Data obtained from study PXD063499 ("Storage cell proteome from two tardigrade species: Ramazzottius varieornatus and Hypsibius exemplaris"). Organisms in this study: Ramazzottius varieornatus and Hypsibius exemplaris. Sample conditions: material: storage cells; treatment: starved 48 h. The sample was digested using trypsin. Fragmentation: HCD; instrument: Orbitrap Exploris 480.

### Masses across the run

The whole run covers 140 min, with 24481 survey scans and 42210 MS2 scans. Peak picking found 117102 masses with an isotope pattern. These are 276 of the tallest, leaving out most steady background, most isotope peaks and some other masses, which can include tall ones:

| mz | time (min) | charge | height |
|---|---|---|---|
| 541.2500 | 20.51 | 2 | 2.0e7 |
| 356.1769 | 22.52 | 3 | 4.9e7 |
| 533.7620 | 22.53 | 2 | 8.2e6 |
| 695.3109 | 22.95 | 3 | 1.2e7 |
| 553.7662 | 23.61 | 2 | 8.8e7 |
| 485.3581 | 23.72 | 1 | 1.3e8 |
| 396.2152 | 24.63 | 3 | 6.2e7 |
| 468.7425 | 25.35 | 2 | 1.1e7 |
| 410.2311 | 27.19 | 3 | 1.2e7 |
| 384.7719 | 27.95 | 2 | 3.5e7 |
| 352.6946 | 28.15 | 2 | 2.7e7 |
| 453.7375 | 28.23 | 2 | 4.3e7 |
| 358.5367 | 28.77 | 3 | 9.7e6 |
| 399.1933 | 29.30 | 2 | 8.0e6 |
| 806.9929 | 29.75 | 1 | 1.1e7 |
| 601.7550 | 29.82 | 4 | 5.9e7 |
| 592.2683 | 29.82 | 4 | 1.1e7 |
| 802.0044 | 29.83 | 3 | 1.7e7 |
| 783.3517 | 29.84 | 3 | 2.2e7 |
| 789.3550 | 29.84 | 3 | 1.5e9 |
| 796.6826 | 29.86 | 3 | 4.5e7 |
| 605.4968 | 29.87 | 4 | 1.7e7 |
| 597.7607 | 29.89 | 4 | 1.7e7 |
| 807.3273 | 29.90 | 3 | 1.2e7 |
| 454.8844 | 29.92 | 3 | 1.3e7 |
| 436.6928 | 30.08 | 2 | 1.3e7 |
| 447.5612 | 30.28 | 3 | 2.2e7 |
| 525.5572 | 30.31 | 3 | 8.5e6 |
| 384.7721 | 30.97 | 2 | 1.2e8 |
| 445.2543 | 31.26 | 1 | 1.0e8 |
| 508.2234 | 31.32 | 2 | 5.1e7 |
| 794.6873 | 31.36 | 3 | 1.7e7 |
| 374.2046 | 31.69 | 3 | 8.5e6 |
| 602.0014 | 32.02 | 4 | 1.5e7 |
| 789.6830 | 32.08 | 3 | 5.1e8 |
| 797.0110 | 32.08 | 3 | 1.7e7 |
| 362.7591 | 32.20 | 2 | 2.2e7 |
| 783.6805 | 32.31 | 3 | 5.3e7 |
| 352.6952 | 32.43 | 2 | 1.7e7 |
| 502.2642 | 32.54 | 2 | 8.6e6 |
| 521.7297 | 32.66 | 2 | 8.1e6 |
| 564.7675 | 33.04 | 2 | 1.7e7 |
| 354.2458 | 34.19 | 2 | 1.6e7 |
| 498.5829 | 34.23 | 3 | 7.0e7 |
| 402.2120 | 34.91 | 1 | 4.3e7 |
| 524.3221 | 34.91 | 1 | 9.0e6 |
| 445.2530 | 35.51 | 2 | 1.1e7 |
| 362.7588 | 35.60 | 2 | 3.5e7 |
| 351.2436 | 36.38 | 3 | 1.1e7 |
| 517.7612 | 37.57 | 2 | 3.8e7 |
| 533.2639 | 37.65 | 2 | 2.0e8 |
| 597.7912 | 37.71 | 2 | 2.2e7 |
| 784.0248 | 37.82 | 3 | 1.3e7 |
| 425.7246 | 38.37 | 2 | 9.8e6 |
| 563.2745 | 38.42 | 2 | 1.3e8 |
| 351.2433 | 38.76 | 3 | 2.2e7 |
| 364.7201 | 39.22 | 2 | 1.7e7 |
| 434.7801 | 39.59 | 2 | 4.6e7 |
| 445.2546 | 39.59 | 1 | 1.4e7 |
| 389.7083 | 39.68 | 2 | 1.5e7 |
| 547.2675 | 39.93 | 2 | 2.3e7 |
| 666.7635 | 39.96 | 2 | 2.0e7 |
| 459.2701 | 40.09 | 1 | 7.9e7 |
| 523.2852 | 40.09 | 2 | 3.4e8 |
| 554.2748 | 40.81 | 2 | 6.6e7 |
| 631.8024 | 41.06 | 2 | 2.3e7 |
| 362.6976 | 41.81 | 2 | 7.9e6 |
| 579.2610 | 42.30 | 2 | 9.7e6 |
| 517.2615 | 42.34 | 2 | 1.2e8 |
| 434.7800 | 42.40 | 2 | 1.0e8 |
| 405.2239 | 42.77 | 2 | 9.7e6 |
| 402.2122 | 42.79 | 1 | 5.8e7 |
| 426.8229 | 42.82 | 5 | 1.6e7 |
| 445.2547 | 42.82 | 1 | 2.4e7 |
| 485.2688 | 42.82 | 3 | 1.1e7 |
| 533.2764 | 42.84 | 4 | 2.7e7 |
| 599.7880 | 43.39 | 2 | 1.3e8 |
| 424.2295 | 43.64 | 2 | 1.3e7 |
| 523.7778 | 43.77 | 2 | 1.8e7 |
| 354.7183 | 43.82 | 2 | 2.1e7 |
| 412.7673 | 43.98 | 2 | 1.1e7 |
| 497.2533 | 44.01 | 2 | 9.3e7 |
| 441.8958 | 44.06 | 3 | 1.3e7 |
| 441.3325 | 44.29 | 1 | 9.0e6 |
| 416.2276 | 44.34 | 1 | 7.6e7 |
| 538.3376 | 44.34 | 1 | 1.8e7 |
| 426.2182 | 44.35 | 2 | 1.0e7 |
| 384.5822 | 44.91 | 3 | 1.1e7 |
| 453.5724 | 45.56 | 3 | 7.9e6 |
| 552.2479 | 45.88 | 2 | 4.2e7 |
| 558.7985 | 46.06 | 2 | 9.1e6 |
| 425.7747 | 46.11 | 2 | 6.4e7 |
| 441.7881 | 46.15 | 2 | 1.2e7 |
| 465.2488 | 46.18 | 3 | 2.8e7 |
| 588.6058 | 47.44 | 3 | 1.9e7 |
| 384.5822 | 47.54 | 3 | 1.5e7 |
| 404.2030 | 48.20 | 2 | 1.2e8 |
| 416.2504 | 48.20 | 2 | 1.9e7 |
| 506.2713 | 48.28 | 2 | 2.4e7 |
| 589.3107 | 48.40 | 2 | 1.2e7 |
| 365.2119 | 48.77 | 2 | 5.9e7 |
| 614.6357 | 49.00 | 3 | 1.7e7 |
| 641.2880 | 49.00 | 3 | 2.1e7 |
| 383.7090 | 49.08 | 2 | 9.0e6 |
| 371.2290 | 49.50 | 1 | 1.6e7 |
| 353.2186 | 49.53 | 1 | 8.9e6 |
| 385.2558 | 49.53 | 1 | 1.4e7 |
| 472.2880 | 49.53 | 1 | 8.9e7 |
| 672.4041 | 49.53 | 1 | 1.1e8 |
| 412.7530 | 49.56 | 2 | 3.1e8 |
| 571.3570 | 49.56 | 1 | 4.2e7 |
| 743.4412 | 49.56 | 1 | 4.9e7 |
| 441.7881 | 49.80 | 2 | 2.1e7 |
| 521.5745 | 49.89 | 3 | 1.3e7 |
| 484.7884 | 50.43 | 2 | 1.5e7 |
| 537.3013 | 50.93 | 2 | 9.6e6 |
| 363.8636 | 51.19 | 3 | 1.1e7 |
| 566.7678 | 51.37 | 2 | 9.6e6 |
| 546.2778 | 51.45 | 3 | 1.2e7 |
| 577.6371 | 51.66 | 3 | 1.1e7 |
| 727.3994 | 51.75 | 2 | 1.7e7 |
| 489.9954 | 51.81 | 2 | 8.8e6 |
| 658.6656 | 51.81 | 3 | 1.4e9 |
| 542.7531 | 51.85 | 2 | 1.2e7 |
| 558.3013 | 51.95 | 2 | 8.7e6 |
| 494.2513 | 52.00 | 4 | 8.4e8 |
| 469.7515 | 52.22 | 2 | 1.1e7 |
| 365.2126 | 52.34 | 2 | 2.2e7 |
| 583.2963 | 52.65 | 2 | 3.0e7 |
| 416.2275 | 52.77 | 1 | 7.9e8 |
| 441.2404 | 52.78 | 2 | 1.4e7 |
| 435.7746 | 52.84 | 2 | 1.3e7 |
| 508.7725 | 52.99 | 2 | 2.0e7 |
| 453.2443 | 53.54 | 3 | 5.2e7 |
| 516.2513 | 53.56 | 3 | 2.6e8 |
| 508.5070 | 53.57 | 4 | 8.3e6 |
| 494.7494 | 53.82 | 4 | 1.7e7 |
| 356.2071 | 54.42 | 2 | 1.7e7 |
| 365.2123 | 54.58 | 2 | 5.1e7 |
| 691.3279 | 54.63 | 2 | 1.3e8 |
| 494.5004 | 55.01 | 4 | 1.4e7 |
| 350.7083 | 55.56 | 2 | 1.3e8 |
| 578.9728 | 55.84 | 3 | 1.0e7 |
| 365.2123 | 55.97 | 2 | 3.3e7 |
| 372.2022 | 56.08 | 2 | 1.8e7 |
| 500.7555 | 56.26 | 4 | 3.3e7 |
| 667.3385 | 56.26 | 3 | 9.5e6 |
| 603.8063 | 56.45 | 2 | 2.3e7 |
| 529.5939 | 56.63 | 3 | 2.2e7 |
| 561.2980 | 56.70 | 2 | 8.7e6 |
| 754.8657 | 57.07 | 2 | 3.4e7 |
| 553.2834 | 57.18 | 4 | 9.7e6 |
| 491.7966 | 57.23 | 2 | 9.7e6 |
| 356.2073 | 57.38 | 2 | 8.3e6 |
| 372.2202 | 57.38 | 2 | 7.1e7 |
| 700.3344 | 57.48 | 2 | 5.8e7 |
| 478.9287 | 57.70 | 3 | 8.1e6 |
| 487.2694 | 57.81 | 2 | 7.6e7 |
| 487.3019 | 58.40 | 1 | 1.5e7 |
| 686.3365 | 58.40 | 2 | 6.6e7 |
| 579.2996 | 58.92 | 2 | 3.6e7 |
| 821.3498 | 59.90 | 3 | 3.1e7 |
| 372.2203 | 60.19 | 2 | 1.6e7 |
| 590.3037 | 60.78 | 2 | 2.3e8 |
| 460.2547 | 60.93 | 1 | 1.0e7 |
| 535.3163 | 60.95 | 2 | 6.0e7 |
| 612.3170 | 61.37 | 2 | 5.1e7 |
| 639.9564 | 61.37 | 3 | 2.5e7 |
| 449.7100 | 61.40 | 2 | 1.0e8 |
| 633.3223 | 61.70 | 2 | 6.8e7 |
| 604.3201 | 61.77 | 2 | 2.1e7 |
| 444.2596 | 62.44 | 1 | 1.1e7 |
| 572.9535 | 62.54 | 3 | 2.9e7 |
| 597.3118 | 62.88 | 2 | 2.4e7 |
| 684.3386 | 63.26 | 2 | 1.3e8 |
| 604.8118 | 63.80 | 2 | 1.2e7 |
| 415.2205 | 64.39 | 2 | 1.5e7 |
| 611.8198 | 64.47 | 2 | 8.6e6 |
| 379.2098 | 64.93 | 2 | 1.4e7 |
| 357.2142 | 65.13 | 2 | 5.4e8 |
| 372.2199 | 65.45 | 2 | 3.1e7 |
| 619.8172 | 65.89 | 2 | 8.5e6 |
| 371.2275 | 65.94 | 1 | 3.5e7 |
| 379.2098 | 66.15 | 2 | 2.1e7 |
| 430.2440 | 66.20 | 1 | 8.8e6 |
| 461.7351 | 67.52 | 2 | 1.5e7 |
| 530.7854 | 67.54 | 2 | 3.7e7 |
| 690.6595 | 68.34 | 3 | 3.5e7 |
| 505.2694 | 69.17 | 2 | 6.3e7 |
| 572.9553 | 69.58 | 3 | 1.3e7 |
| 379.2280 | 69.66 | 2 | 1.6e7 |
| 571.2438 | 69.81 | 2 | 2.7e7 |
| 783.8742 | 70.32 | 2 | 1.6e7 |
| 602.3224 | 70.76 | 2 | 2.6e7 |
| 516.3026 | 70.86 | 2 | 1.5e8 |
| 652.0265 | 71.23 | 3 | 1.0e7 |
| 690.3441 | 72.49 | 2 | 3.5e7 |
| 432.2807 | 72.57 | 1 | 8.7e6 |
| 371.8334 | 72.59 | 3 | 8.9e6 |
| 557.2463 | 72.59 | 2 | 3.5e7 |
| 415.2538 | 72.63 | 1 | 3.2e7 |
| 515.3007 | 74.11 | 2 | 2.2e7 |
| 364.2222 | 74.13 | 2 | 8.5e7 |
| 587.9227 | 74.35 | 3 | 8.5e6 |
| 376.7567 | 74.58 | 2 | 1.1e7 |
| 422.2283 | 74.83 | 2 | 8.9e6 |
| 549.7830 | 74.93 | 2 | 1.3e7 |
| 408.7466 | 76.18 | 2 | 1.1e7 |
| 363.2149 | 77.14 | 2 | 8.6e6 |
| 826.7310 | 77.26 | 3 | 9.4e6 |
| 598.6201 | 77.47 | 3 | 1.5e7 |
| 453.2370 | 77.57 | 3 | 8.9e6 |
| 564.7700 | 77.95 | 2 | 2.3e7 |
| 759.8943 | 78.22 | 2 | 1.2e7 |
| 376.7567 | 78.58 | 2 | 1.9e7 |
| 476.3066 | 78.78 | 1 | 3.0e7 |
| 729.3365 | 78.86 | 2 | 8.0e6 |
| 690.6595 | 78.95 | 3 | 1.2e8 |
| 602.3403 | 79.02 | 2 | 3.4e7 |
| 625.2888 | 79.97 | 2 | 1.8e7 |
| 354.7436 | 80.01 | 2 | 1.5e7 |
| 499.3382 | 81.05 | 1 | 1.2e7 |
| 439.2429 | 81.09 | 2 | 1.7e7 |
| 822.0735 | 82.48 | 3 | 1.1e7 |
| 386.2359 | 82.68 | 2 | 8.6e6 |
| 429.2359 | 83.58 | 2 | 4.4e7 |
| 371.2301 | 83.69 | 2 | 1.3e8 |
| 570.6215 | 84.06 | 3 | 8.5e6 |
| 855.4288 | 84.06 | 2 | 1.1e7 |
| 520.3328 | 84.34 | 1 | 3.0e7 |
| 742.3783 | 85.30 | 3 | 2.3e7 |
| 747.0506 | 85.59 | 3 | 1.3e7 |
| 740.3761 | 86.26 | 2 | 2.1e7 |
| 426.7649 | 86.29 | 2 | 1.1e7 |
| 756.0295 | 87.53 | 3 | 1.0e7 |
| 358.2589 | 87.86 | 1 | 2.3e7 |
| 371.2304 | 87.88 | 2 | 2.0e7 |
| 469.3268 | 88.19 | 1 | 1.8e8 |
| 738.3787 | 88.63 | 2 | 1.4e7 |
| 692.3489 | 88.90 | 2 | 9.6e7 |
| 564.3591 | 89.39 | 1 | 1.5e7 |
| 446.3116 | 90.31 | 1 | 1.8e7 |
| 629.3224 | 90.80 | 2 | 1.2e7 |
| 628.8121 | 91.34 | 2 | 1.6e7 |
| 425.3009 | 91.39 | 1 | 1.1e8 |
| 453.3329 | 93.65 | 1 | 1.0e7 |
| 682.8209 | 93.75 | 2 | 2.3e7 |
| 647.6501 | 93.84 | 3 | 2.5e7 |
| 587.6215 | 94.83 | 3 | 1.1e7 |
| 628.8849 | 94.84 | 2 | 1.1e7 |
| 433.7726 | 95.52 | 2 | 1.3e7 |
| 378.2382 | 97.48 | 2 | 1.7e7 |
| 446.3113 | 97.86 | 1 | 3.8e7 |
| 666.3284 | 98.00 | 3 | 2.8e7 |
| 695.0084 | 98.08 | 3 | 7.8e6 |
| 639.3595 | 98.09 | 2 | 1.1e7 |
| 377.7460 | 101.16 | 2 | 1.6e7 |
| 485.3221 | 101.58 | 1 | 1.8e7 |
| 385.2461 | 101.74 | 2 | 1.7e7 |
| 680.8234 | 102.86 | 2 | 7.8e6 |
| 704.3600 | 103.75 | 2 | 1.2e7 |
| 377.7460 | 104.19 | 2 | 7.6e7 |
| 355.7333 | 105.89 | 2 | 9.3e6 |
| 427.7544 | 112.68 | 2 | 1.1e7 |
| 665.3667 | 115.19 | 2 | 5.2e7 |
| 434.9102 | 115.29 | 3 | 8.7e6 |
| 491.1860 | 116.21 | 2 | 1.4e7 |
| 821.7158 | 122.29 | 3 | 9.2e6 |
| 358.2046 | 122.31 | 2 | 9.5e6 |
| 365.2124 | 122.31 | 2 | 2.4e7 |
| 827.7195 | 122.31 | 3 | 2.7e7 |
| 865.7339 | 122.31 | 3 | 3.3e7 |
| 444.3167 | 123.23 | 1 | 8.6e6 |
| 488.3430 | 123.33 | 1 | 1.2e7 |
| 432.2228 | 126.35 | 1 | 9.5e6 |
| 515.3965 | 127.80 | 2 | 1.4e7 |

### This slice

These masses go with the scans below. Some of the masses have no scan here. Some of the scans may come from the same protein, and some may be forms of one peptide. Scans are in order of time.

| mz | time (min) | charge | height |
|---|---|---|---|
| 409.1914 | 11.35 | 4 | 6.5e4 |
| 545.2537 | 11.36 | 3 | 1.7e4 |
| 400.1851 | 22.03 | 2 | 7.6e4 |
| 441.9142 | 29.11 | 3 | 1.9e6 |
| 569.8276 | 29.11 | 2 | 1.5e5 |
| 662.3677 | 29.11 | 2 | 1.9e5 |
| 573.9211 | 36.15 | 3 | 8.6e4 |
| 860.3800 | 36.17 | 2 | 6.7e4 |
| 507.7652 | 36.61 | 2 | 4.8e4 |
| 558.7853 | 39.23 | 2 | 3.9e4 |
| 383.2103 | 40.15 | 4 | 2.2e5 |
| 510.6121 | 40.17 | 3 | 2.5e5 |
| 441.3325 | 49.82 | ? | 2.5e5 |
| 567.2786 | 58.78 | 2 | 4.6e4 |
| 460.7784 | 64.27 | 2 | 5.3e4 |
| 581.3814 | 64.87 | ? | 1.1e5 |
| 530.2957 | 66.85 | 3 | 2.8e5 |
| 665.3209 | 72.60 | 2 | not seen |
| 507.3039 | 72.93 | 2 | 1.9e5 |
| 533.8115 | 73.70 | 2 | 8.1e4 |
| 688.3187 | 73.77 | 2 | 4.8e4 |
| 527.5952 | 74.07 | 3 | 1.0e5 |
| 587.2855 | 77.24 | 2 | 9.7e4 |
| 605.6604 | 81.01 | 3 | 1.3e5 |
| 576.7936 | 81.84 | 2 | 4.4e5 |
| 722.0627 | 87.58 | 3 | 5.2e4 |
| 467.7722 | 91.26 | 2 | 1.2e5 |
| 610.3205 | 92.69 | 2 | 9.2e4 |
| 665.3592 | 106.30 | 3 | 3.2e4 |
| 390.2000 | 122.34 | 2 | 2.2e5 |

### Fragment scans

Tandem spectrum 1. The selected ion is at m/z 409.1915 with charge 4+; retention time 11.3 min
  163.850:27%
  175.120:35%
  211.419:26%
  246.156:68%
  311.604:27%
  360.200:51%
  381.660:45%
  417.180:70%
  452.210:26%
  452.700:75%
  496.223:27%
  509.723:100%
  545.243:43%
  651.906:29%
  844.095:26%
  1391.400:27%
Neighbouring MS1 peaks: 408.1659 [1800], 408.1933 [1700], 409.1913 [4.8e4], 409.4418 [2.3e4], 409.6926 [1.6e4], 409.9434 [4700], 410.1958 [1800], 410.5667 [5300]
Ranked matches:
1) ADHAETHAANANANAR (very strong, 99%)
From: Glycine zipper domain-containing protein (RvY_13337-1, A0A1D1VW31, Ramazzottius varieornatus)
What each peak is:
y(1)	175.120
y(2)	246.156
y(3)	360.200
b(7) 2+	381.660
b(8) 2+	417.180
b(9) 2+	452.700
b(10) 2+	509.723
b(11) 2+	545.243

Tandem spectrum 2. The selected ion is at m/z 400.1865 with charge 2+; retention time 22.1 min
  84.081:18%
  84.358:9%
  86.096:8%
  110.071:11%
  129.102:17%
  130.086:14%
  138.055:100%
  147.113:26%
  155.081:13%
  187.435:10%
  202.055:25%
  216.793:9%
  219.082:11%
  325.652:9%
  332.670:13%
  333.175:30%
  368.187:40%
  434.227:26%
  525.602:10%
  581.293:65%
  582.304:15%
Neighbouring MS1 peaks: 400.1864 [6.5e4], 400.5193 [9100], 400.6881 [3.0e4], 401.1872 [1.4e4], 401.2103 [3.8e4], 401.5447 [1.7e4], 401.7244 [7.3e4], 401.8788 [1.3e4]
Ranked matches:
1) AM[Oxidation]FTGEK (strong, 90%)
From: Glucose-6-phosphate isomerase (BV898_14299, A0A1W0W8E4)
What each peak is:
Imm-K-NH3	84.081
y(1)-H2O	129.102
y(1)-NH3	130.086
y(1)	147.113
b(2)-CH4SO	155.081
b(2)	219.082
y(3)	333.175
precursor-CH4SO 2+	368.187
y(4)	434.227
y(5)	581.293

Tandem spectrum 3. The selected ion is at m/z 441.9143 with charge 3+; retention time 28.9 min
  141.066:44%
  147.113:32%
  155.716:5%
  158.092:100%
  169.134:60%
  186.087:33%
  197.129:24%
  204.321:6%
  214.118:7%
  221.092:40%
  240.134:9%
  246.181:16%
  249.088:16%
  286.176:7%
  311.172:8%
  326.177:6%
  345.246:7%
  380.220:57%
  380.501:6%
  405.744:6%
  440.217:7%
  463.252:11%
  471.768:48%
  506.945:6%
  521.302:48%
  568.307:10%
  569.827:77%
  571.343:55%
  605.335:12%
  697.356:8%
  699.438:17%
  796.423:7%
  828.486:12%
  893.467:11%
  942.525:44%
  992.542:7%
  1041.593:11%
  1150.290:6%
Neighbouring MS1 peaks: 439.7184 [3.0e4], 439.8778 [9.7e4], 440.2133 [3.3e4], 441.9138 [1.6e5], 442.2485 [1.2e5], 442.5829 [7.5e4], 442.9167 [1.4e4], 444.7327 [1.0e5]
Ranked matches:
1) NAPVNEKPEVVK (very strong, 99%)
From: 40S ribosomal protein S15 (BV898_06781, A0A1W0WVB2)
What each peak is:
y(1)	147.113
a(2)	158.092
int(PV-CO)	169.134
b(2)	186.087
int(PV)	197.129
int(VN)	214.118
y(2)	246.181
y(5) 2+	286.176
int(PVN)	311.172
y(3)	345.246
y(10) 3+	380.220
y(7)-H2O 2+	405.744
int(PVNE)	440.217
y(8)-NH3 2+	463.252
y(8) 2+	471.768
y(9) 2+	521.302
int(PVNEK)	568.307
y(10) 2+	569.827
y(5)	571.343
y(6)	699.438
y(7)	828.486
y(8)	942.525
y(9)	1041.593

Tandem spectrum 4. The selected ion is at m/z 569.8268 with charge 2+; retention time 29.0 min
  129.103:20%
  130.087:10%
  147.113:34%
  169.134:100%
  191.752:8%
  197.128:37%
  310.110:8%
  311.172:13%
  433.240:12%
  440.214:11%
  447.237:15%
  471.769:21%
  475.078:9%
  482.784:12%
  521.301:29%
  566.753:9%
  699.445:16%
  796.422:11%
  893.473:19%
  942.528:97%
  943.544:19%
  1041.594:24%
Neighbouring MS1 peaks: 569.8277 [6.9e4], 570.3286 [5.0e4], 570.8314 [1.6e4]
Against scan 3, the neutral mass is about 185.08 Da lighter. The two peak together, so the shorter may have broken off the longer in the ion source. Recurring here: scan 3's y(1), y(6), y(8), y(8) 2+, y(9) and y(9) 2+.
Ranked matches:
1) PVNEKPEVVK (very strong, 99%)
From: 40S ribosomal protein S15 (BV898_06781, A0A1W0WVB2)
What each peak is:
y(1)-H2O	129.103
y(1)-NH3	130.087
y(1)	147.113
a(2)	169.134
b(2)	197.128
b(3)	311.172
b(4)	440.214
b(8) 2+	447.237
y(8) 2+	471.769
y(9) 2+	521.301
y(6)	699.445
b(8)	893.473
y(8)	942.528
y(9)	1041.594

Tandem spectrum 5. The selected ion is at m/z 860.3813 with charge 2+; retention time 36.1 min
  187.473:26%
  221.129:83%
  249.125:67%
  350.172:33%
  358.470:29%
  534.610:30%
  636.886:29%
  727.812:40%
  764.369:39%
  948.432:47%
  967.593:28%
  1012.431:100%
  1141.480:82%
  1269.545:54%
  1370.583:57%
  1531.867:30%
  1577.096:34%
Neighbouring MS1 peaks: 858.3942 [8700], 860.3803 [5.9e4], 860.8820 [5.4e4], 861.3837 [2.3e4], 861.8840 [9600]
Ranked matches:
1) TFTTQETM[Oxidation]TNSESAR (strong, 90%)
From: Glucose-6-phosphate isomerase (BV898_14299, A0A1W0W8E4)
What each peak is:
a(2)	221.129
b(2)	249.125
b(3)	350.172
y(13)-NH3 2+	727.812
y(9)	1012.431
y(10)	1141.480
y(11)	1269.545
y(12)	1370.583

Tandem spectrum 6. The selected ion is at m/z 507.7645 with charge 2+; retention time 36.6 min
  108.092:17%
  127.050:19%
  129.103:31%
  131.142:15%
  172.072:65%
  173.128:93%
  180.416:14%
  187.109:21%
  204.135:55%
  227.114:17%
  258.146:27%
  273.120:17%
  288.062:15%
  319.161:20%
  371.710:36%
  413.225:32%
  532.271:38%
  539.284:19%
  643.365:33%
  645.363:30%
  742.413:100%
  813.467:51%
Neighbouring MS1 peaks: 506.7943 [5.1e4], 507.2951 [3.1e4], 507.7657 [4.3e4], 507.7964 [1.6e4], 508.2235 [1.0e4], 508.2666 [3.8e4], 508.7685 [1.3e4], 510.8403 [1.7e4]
Ranked matches:
1) GNTPINVDGK (very strong, 99%)
From: Glucose-6-phosphate isomerase (BV898_14299, A0A1W0W8E4)
What each peak is:
y(1)-H2O	129.103
b(2)	172.072
y(2)-NH3	187.109
y(2)	204.135
b(3)	273.120
y(3)	319.161
y(7) 2+	371.710
y(8)-H2O 2+	413.225
y(5)	532.271
int(PINVD)	539.284
y(6)	645.363
y(7)	742.413

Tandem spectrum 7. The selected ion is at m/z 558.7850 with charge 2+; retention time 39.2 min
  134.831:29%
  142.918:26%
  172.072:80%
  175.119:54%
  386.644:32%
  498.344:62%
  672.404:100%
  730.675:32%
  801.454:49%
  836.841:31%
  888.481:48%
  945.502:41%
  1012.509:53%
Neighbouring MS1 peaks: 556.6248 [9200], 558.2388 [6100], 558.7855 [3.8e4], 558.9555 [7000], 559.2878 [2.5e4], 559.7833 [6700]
Ranked matches:
1) NGGSESSPLIR (very strong, 99%)
From: Cubilin (BV898_05892, A0A1W0WY34)
What each peak is:
b(2)	172.072
y(1)	175.119
y(4)	498.344
y(6)	672.404
y(7)	801.454
y(8)	888.481
y(9)	945.502

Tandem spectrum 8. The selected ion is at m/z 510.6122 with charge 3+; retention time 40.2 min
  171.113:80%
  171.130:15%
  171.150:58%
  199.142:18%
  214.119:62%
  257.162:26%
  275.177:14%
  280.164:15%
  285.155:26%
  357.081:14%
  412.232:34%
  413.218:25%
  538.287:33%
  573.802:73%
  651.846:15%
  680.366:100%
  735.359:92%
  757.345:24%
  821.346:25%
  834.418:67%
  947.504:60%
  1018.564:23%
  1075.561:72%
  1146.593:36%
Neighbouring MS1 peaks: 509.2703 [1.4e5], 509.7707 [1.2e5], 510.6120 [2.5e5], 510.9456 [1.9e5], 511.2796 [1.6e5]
Ranked matches:
1) AVGGVAGALVGHEHQK (very strong, 99%)
From: Glycine zipper domain-containing protein (RvY_13337-1, A0A1D1VW31, Ramazzottius varieornatus)
What each peak is:
b(2)	171.113
int(VGG)	214.119
y(2)-H2O	257.162
y(2)	275.177
b(4)	285.155
y(3)	412.232
y(10) 2+	538.287
y(11) 2+	573.802
y(13) 2+	651.846
y(14) 2+	680.366
y(6)	735.359
y(7)	834.418
y(8)	947.504
y(10)	1075.561
y(11)	1146.593

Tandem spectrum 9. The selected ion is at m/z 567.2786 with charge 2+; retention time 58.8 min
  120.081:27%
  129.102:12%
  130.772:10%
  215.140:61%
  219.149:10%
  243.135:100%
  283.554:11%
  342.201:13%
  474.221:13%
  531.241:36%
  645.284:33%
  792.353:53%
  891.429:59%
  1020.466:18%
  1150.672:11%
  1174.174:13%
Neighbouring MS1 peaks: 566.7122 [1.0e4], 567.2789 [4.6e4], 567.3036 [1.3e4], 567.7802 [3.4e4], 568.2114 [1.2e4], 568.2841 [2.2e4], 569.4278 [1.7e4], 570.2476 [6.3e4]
Ranked matches:
1) LEVFNGPDDK (very strong, 99%)
From: Cubilin (BV898_05892, A0A1W0WY34)
What each peak is:
Imm-F	120.081
y(1)-H2O	129.102
a(2)	215.140
b(2)	243.135
b(3)	342.201
y(4)	474.221
y(5)	531.241
y(6)	645.284
y(7)	792.353
y(8)	891.429
y(9)	1020.466

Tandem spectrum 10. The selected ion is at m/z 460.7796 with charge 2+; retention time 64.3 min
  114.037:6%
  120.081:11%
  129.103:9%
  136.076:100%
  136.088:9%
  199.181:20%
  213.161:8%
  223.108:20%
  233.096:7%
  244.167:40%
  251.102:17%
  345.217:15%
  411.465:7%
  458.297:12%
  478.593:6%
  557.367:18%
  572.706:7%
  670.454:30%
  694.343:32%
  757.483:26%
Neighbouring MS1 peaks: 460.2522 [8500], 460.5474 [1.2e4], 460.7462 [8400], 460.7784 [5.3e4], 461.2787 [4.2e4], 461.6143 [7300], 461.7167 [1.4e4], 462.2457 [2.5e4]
Ranked matches:
1) YSLVITPK (strong, 90%)
From: Mitochondrial pyruvate carrier (BV898_09292, A0A1W0WN68)
What each peak is:
y(1)-H2O	129.103
Imm-Y	136.076
int(LV)	213.161
a(2)	223.108
b(2)-H2O	233.096
y(2)	244.167
b(2)	251.102
y(3)	345.217
y(4)	458.297
y(5)	557.367
y(6)	670.454
y(7)	757.483

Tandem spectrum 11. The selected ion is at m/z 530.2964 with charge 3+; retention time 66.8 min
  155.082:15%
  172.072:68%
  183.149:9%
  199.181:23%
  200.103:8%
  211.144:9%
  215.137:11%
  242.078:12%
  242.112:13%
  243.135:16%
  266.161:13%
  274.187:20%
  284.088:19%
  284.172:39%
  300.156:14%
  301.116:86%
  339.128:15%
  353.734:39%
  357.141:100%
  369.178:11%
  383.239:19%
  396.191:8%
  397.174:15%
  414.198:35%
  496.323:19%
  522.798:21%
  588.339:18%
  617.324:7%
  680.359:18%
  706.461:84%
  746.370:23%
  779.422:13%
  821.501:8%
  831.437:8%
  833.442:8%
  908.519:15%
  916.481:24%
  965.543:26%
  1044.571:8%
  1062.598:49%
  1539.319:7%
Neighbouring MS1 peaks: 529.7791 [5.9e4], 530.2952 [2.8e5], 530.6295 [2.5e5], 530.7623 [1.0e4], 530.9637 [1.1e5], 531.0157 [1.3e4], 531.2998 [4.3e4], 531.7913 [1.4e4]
Ranked matches:
1) NGEIIPGSDPIIVHK (very strong, 99%)
From: Mitochondrial pyruvate carrier (BV898_09292, A0A1W0WN68)
What each peak is:
int(PG)	155.082
b(2)	172.072
int(IP-CO)	183.149
int(IP)	211.144
int(EI-CO)	215.137
int(PGS)	242.112
int(EI)	243.135
y(2)-H2O	266.161
b(3)-NH3	284.088
y(2)	284.172
int(GEI)	300.156
b(3)	301.116
y(6) 2+	353.734
int(PGSD)	357.141
y(3)	383.239
b(4)-H2O	396.191
b(4)-NH3	397.174
b(4)	414.198
y(4)	496.323
y(10)-H2O 2+	522.798
y(11) 2+	588.339
y(6)	706.461
y(8)	908.519
y(9)	965.543
y(10)	1062.598

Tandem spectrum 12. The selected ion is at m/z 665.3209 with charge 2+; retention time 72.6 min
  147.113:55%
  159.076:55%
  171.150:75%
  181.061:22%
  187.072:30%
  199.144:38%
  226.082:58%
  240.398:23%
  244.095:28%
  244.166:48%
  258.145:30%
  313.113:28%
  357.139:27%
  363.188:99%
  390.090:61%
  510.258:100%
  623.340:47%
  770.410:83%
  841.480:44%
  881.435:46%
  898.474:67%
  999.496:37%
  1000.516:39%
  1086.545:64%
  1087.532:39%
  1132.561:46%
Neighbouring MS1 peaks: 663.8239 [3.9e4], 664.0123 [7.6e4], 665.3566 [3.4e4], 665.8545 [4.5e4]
Ranked matches:
1) ENSTQFIFSEK (very strong, 99%)
From: Isoleucine--tRNA ligase, cytoplasmic (BV898_01917, A0A1W0XAN3)
What each peak is:
y(1)	147.113
b(2)-H2O	226.082
b(2)	244.095
y(2)-H2O	258.145
b(3)-H2O	313.113
y(3)	363.188
y(4)	510.258
y(5)	623.340
y(6)	770.410
y(7)-NH3	881.435
y(7)	898.474
y(9)	1086.545

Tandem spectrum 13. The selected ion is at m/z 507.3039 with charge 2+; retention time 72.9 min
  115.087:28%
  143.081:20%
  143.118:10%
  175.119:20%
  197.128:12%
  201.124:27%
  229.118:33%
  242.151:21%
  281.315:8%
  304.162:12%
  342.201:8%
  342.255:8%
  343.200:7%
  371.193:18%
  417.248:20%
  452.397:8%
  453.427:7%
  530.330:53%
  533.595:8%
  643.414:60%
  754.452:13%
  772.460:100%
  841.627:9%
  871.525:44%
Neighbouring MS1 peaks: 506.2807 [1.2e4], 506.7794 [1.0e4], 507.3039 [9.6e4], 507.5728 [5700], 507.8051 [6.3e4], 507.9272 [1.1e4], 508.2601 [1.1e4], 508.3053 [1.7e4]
Ranked matches:
1) AAVEIILER (very strong, 99%)
From: Serine hydrolase-like protein (BV898_00576, A0A1W0XE53)
What each peak is:
a(2)	115.087
b(2)	143.081
y(1)	175.119
int(VE-CO)	201.124
int(VE)	229.118
b(3)	242.151
y(2)	304.162
int(VEI)	342.201
a(4)	343.200
b(4)	371.193
y(3)	417.248
y(4)	530.330
y(5)	643.414
y(6)-H2O	754.452
y(6)	772.460
y(7)	871.525

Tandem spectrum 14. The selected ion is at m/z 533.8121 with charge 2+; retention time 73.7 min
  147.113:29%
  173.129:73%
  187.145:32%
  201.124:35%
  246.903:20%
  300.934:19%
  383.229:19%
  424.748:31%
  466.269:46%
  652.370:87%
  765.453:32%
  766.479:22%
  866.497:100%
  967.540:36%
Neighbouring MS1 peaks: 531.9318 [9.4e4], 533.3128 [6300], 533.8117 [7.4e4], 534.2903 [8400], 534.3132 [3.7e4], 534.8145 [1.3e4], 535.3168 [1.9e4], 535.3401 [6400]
Ranked matches:
1) VTTISGFTIK (strong, 95%)
From: Cubilin (BV898_05892, A0A1W0WY34)
What each peak is:
y(1)	147.113
a(2)	173.129
b(2)	201.124
y(7) 2+	383.229
y(8)-H2O 2+	424.748
y(6)	652.370
y(7)	765.453
y(8)	866.497
y(9)	967.540

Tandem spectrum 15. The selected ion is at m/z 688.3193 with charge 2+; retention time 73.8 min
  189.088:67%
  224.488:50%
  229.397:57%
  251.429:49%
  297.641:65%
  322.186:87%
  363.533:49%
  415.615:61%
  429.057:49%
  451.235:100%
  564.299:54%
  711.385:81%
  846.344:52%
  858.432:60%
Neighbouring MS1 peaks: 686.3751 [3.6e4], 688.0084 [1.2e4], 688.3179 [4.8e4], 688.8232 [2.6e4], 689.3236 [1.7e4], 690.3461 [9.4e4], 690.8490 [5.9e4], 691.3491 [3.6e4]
Ranked matches:
1) STSNQM[Oxidation]FLEFR (very strong, 99%)
From: Cubilin (BV898_05892, A0A1W0WY34)
What each peak is:
b(2)	189.088
y(2)	322.186
y(3)	451.235
y(5)	711.385
y(6)	858.432

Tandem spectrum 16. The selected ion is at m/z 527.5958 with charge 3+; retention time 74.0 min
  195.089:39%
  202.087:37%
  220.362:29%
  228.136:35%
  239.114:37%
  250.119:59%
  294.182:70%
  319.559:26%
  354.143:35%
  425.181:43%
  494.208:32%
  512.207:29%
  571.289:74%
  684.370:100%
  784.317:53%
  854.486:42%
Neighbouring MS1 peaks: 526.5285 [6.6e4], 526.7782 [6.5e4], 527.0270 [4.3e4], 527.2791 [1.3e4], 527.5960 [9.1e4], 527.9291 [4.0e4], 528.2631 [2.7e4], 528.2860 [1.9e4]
Ranked matches:
1) THDASTNGLINYFK (very strong, 99%)
From: Glucose-6-phosphate isomerase (BV898_14299, A0A1W0W8E4)
What each peak is:
int(IN)	228.136
b(2)	239.114
y(2)	294.182
b(3)	354.143
b(4)	425.181
b(5)-H2O	494.208
b(5)	512.207
y(4)	571.289
y(5)	684.370
b(8)	784.317
y(7)	854.486

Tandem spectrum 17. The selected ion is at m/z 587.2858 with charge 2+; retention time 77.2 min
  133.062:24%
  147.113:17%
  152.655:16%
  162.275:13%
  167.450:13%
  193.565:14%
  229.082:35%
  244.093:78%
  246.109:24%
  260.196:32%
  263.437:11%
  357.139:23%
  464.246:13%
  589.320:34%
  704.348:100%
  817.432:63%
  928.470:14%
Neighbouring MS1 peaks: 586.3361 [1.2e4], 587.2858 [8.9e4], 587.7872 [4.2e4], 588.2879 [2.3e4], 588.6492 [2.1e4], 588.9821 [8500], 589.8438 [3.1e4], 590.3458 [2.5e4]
Ranked matches:
1) [Acetyl]-ADQIDAEELK (very strong, 99%)
From: 40S ribosomal protein S15 (BV898_06781, A0A1W0WVB2)
What each peak is:
y(1)	147.113
b(2)	229.082
int(DQ)	244.093
y(2)	260.196
b(3)	357.139
y(8)-H2O 2+	464.246
y(5)	589.320
y(6)	704.348
y(7)	817.432
y(8)-NH3	928.470

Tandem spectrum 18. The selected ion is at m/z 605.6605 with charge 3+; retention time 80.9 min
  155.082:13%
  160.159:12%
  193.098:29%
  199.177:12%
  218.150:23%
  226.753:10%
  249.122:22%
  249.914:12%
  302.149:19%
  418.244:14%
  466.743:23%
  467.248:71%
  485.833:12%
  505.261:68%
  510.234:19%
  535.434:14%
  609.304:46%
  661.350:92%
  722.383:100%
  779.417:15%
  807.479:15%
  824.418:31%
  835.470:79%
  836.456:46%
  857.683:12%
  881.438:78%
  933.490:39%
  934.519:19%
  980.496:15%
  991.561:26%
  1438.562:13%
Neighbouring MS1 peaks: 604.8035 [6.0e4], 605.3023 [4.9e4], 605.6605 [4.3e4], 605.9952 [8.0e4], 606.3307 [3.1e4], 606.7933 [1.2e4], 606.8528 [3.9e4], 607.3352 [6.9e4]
Ranked matches:
1) SLDHGVLIVGYGVATDAK (very strong, 99%)
From: Cathepsin L (BV898_02190, A0A1W0X8Y1)
What each peak is:
y(2)	218.150
b(8) 2+	418.244
y(5)	505.261
b(5)	510.234
b(6)	609.304
y(7)	661.350
b(7)	722.383
a(8)	807.479
y(8)	824.418
b(8)	835.470
y(9)	881.438
y(10)	980.496
b(10)	991.561

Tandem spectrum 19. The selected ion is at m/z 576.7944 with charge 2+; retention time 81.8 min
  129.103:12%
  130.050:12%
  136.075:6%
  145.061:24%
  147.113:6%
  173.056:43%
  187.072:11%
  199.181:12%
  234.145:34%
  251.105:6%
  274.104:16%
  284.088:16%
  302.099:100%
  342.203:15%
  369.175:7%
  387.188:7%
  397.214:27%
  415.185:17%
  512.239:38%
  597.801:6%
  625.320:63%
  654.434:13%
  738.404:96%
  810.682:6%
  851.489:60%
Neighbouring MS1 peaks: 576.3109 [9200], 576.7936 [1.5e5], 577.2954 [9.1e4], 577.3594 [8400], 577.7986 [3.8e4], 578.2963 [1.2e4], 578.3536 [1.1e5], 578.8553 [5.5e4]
Ranked matches:
1) DGEILLDYSK (very strong, 99%)
From: Glucose-6-phosphate isomerase (BV898_14299, A0A1W0W8E4)
What each peak is:
y(1)-H2O	129.103
Imm-Y	136.075
a(2)	145.061
y(1)	147.113
b(2)	173.056
int(GE)	187.072
y(2)	234.145
int(YS)	251.105
a(3)	274.104
b(3)-H2O	284.088
b(3)	302.099
int(LLD)	342.203
a(4)	387.188
y(3)	397.214
b(4)	415.185
y(4)	512.239
y(5)	625.320
y(6)	738.404
y(7)	851.489

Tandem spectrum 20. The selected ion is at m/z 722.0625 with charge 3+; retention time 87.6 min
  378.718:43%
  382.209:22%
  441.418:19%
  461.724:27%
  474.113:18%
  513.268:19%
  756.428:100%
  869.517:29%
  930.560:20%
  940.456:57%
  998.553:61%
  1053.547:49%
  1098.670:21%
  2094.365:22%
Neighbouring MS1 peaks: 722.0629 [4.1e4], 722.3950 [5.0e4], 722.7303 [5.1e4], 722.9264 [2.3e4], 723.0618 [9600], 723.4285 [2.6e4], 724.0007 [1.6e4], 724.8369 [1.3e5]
Ranked matches:
1) VQIEHVSM[Oxidation]IIELPQGVVEK (strong, 90%)
From: 26S proteasome non-ATPase regulatory subunit 11A (BV898_03184, A0A1W0X5H2)
What each peak is:
y(7) 2+	378.718
int(PQGV)	382.209
b(8)-H2O 2+	461.724
y(7)	756.428
y(8)	869.517
b(8)	940.456
y(9)	998.553
b(9)	1053.547

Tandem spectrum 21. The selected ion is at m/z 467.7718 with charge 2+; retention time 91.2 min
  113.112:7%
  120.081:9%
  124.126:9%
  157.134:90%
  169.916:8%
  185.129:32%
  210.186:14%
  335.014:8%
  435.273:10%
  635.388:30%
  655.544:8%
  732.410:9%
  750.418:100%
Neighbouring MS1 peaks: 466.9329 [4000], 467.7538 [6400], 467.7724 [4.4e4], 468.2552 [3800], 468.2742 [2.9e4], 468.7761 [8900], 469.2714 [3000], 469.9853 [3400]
Ranked matches:
1) ALDSLFLR (moderate, 75%)
From: 26S proteasome non-ATPase regulatory subunit 11A (BV898_03184, A0A1W0X5H2), if the peptide is right
What each peak is:
Imm-F	120.081
a(2)	157.134
b(2)	185.129
y(3)	435.273
y(5)	635.388
y(6)-H2O	732.410
y(6)	750.418

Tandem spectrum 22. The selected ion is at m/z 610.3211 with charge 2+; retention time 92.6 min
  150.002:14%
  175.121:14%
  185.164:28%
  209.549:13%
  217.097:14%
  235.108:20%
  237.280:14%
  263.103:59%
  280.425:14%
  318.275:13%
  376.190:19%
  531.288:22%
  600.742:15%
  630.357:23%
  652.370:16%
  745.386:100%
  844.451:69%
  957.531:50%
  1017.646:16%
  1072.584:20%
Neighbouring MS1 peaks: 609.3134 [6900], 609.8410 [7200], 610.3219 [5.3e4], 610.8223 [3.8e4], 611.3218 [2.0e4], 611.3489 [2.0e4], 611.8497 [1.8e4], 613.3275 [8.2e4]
Ranked matches:
1) FDLVDVNIER (very strong, 99%)
From: Isoleucine--tRNA ligase, cytoplasmic (BV898_01917, A0A1W0XAN3)
What each peak is:
y(1)	175.121
a(2)	235.108
b(2)	263.103
b(3)	376.190
y(4)	531.288
y(5)	630.357
y(6)	745.386
y(7)	844.451
y(8)	957.531
y(9)	1072.584

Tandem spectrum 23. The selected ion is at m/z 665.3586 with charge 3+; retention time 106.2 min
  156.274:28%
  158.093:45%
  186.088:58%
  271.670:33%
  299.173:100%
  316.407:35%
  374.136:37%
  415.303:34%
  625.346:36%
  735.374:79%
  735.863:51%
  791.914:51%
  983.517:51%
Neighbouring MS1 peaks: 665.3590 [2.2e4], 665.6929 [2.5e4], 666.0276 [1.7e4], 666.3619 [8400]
Ranked matches:
1) NAIILPEM[Oxidation]IGCVVGIHNGK (strong, 85%)
From: 40S ribosomal protein S15 (BV898_06781, A0A1W0WVB2)
What each peak is:
a(2)	158.093
b(2)	186.088
b(3)	299.173
y(6)	625.346
y(14) 2+	735.374
y(15) 2+	791.914
y(10)	983.517

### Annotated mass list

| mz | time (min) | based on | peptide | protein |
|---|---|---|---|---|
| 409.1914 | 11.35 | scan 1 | ADHAETHAANANANAR | Glycine zipper domain-containing protein (A0A1D1VW31) |
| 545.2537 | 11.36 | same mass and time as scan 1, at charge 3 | ADHAETHAANANANAR | Glycine zipper domain-containing protein (A0A1D1VW31) |
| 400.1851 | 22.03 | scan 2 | AM[Oxidation]FTGEK | Glucose-6-phosphate isomerase (A0A1W0W8E4) |
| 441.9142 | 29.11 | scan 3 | NAPVNEKPEVVK | 40S ribosomal protein S15 (A0A1W0WVB2) |
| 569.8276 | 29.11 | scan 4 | PVNEKPEVVK | 40S ribosomal protein S15 (A0A1W0WVB2) |
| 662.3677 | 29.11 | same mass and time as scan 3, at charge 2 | NAPVNEKPEVVK | 40S ribosomal protein S15 (A0A1W0WVB2) |
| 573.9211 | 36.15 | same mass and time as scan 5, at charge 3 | TFTTQETM[Oxidation]TNSESAR | Glucose-6-phosphate isomerase (A0A1W0W8E4) |
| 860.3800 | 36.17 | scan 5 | TFTTQETM[Oxidation]TNSESAR | Glucose-6-phosphate isomerase (A0A1W0W8E4) |
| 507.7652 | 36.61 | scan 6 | GNTPINVDGK | Glucose-6-phosphate isomerase (A0A1W0W8E4) |
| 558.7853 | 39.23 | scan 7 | NGGSESSPLIR | Cubilin (A0A1W0WY34) |
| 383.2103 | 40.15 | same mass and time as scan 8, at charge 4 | AVGGVAGALVGHEHQK | Glycine zipper domain-containing protein (A0A1D1VW31) |
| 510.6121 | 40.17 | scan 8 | AVGGVAGALVGHEHQK | Glycine zipper domain-containing protein (A0A1D1VW31) |
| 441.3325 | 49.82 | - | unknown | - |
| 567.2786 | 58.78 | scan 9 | LEVFNGPDDK | Cubilin (A0A1W0WY34) |
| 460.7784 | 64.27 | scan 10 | YSLVITPK | Mitochondrial pyruvate carrier (A0A1W0WN68) |
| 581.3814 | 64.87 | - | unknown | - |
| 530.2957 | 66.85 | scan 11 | NGEIIPGSDPIIVHK | Mitochondrial pyruvate carrier (A0A1W0WN68) |
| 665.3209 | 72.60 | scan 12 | ENSTQFIFSEK | Isoleucine--tRNA ligase, cytoplasmic (A0A1W0XAN3) |
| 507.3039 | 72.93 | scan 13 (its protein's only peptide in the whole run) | AAVEIILER | Serine hydrolase-like protein (A0A1W0XE53) (rests on one peptide) |
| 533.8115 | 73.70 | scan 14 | VTTISGFTIK | Cubilin (A0A1W0WY34) |
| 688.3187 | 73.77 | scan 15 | STSNQM[Oxidation]FLEFR | Cubilin (A0A1W0WY34) |
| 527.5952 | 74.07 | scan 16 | THDASTNGLINYFK | Glucose-6-phosphate isomerase (A0A1W0W8E4) |
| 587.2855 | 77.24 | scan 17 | [Acetyl]-ADQIDAEELK | 40S ribosomal protein S15 (A0A1W0WVB2) |
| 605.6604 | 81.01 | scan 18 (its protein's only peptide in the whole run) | SLDHGVLIVGYGVATDAK | Cathepsin L (A0A1W0X8Y1) (rests on one peptide) |
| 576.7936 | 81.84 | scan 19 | DGEILLDYSK | Glucose-6-phosphate isomerase (A0A1W0W8E4) |
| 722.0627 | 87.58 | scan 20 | VQIEHVSM[Oxidation]IIELPQGVVEK | 26S proteasome non-ATPase regulatory subunit 11A (A0A1W0X5H2) |
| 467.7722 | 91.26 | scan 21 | ALDSLFLR (uncertain) | 26S proteasome non-ATPase regulatory subunit 11A (A0A1W0X5H2), if the peptide is right |
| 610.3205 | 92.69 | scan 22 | FDLVDVNIER | Isoleucine--tRNA ligase, cytoplasmic (A0A1W0XAN3) |
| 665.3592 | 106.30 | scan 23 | NAIILPEM[Oxidation]IGCVVGIHNGK | 40S ribosomal protein S15 (A0A1W0WVB2) |
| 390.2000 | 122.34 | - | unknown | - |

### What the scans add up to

- Scans 1 and 8: 2 peptides of Glycine zipper domain-containing protein (RvY_13337-1, A0A1D1VW31, Ramazzottius varieornatus). These scans cover residues 84-99 and 215-230 of its 314 residues.
- Scans 2, 5, 6, 16 and 19: 5 peptides of Glucose-6-phosphate isomerase (BV898_14299, A0A1W0W8E4). These scans cover residues 52-61, 87-93, 111-120, 215-229 and 540-553 of its 571 residues.
- Scans 3, 4, 17 and 23: 4 peptides of 40S ribosomal protein S15 (BV898_06781, A0A1W0WVB2). These scans cover residues 2-11, 70-81 and 86-104 of its 155 residues.
- Scans 7, 9, 14 and 15: 4 peptides of Cubilin (BV898_05892, A0A1W0WY34). These scans cover residues 40-50, 388-397, 540-550 and 836-845 of its 2080 residues.
- Scans 10 and 11: 2 peptides of Mitochondrial pyruvate carrier (BV898_09292, A0A1W0WN68). These scans cover residues 77-84 and 115-129 of its 155 residues.
- Scans 12 and 22: 2 peptides of Isoleucine--tRNA ligase, cytoplasmic (BV898_01917, A0A1W0XAN3). These scans cover residues 674-684 and 812-821 of its 1167 residues.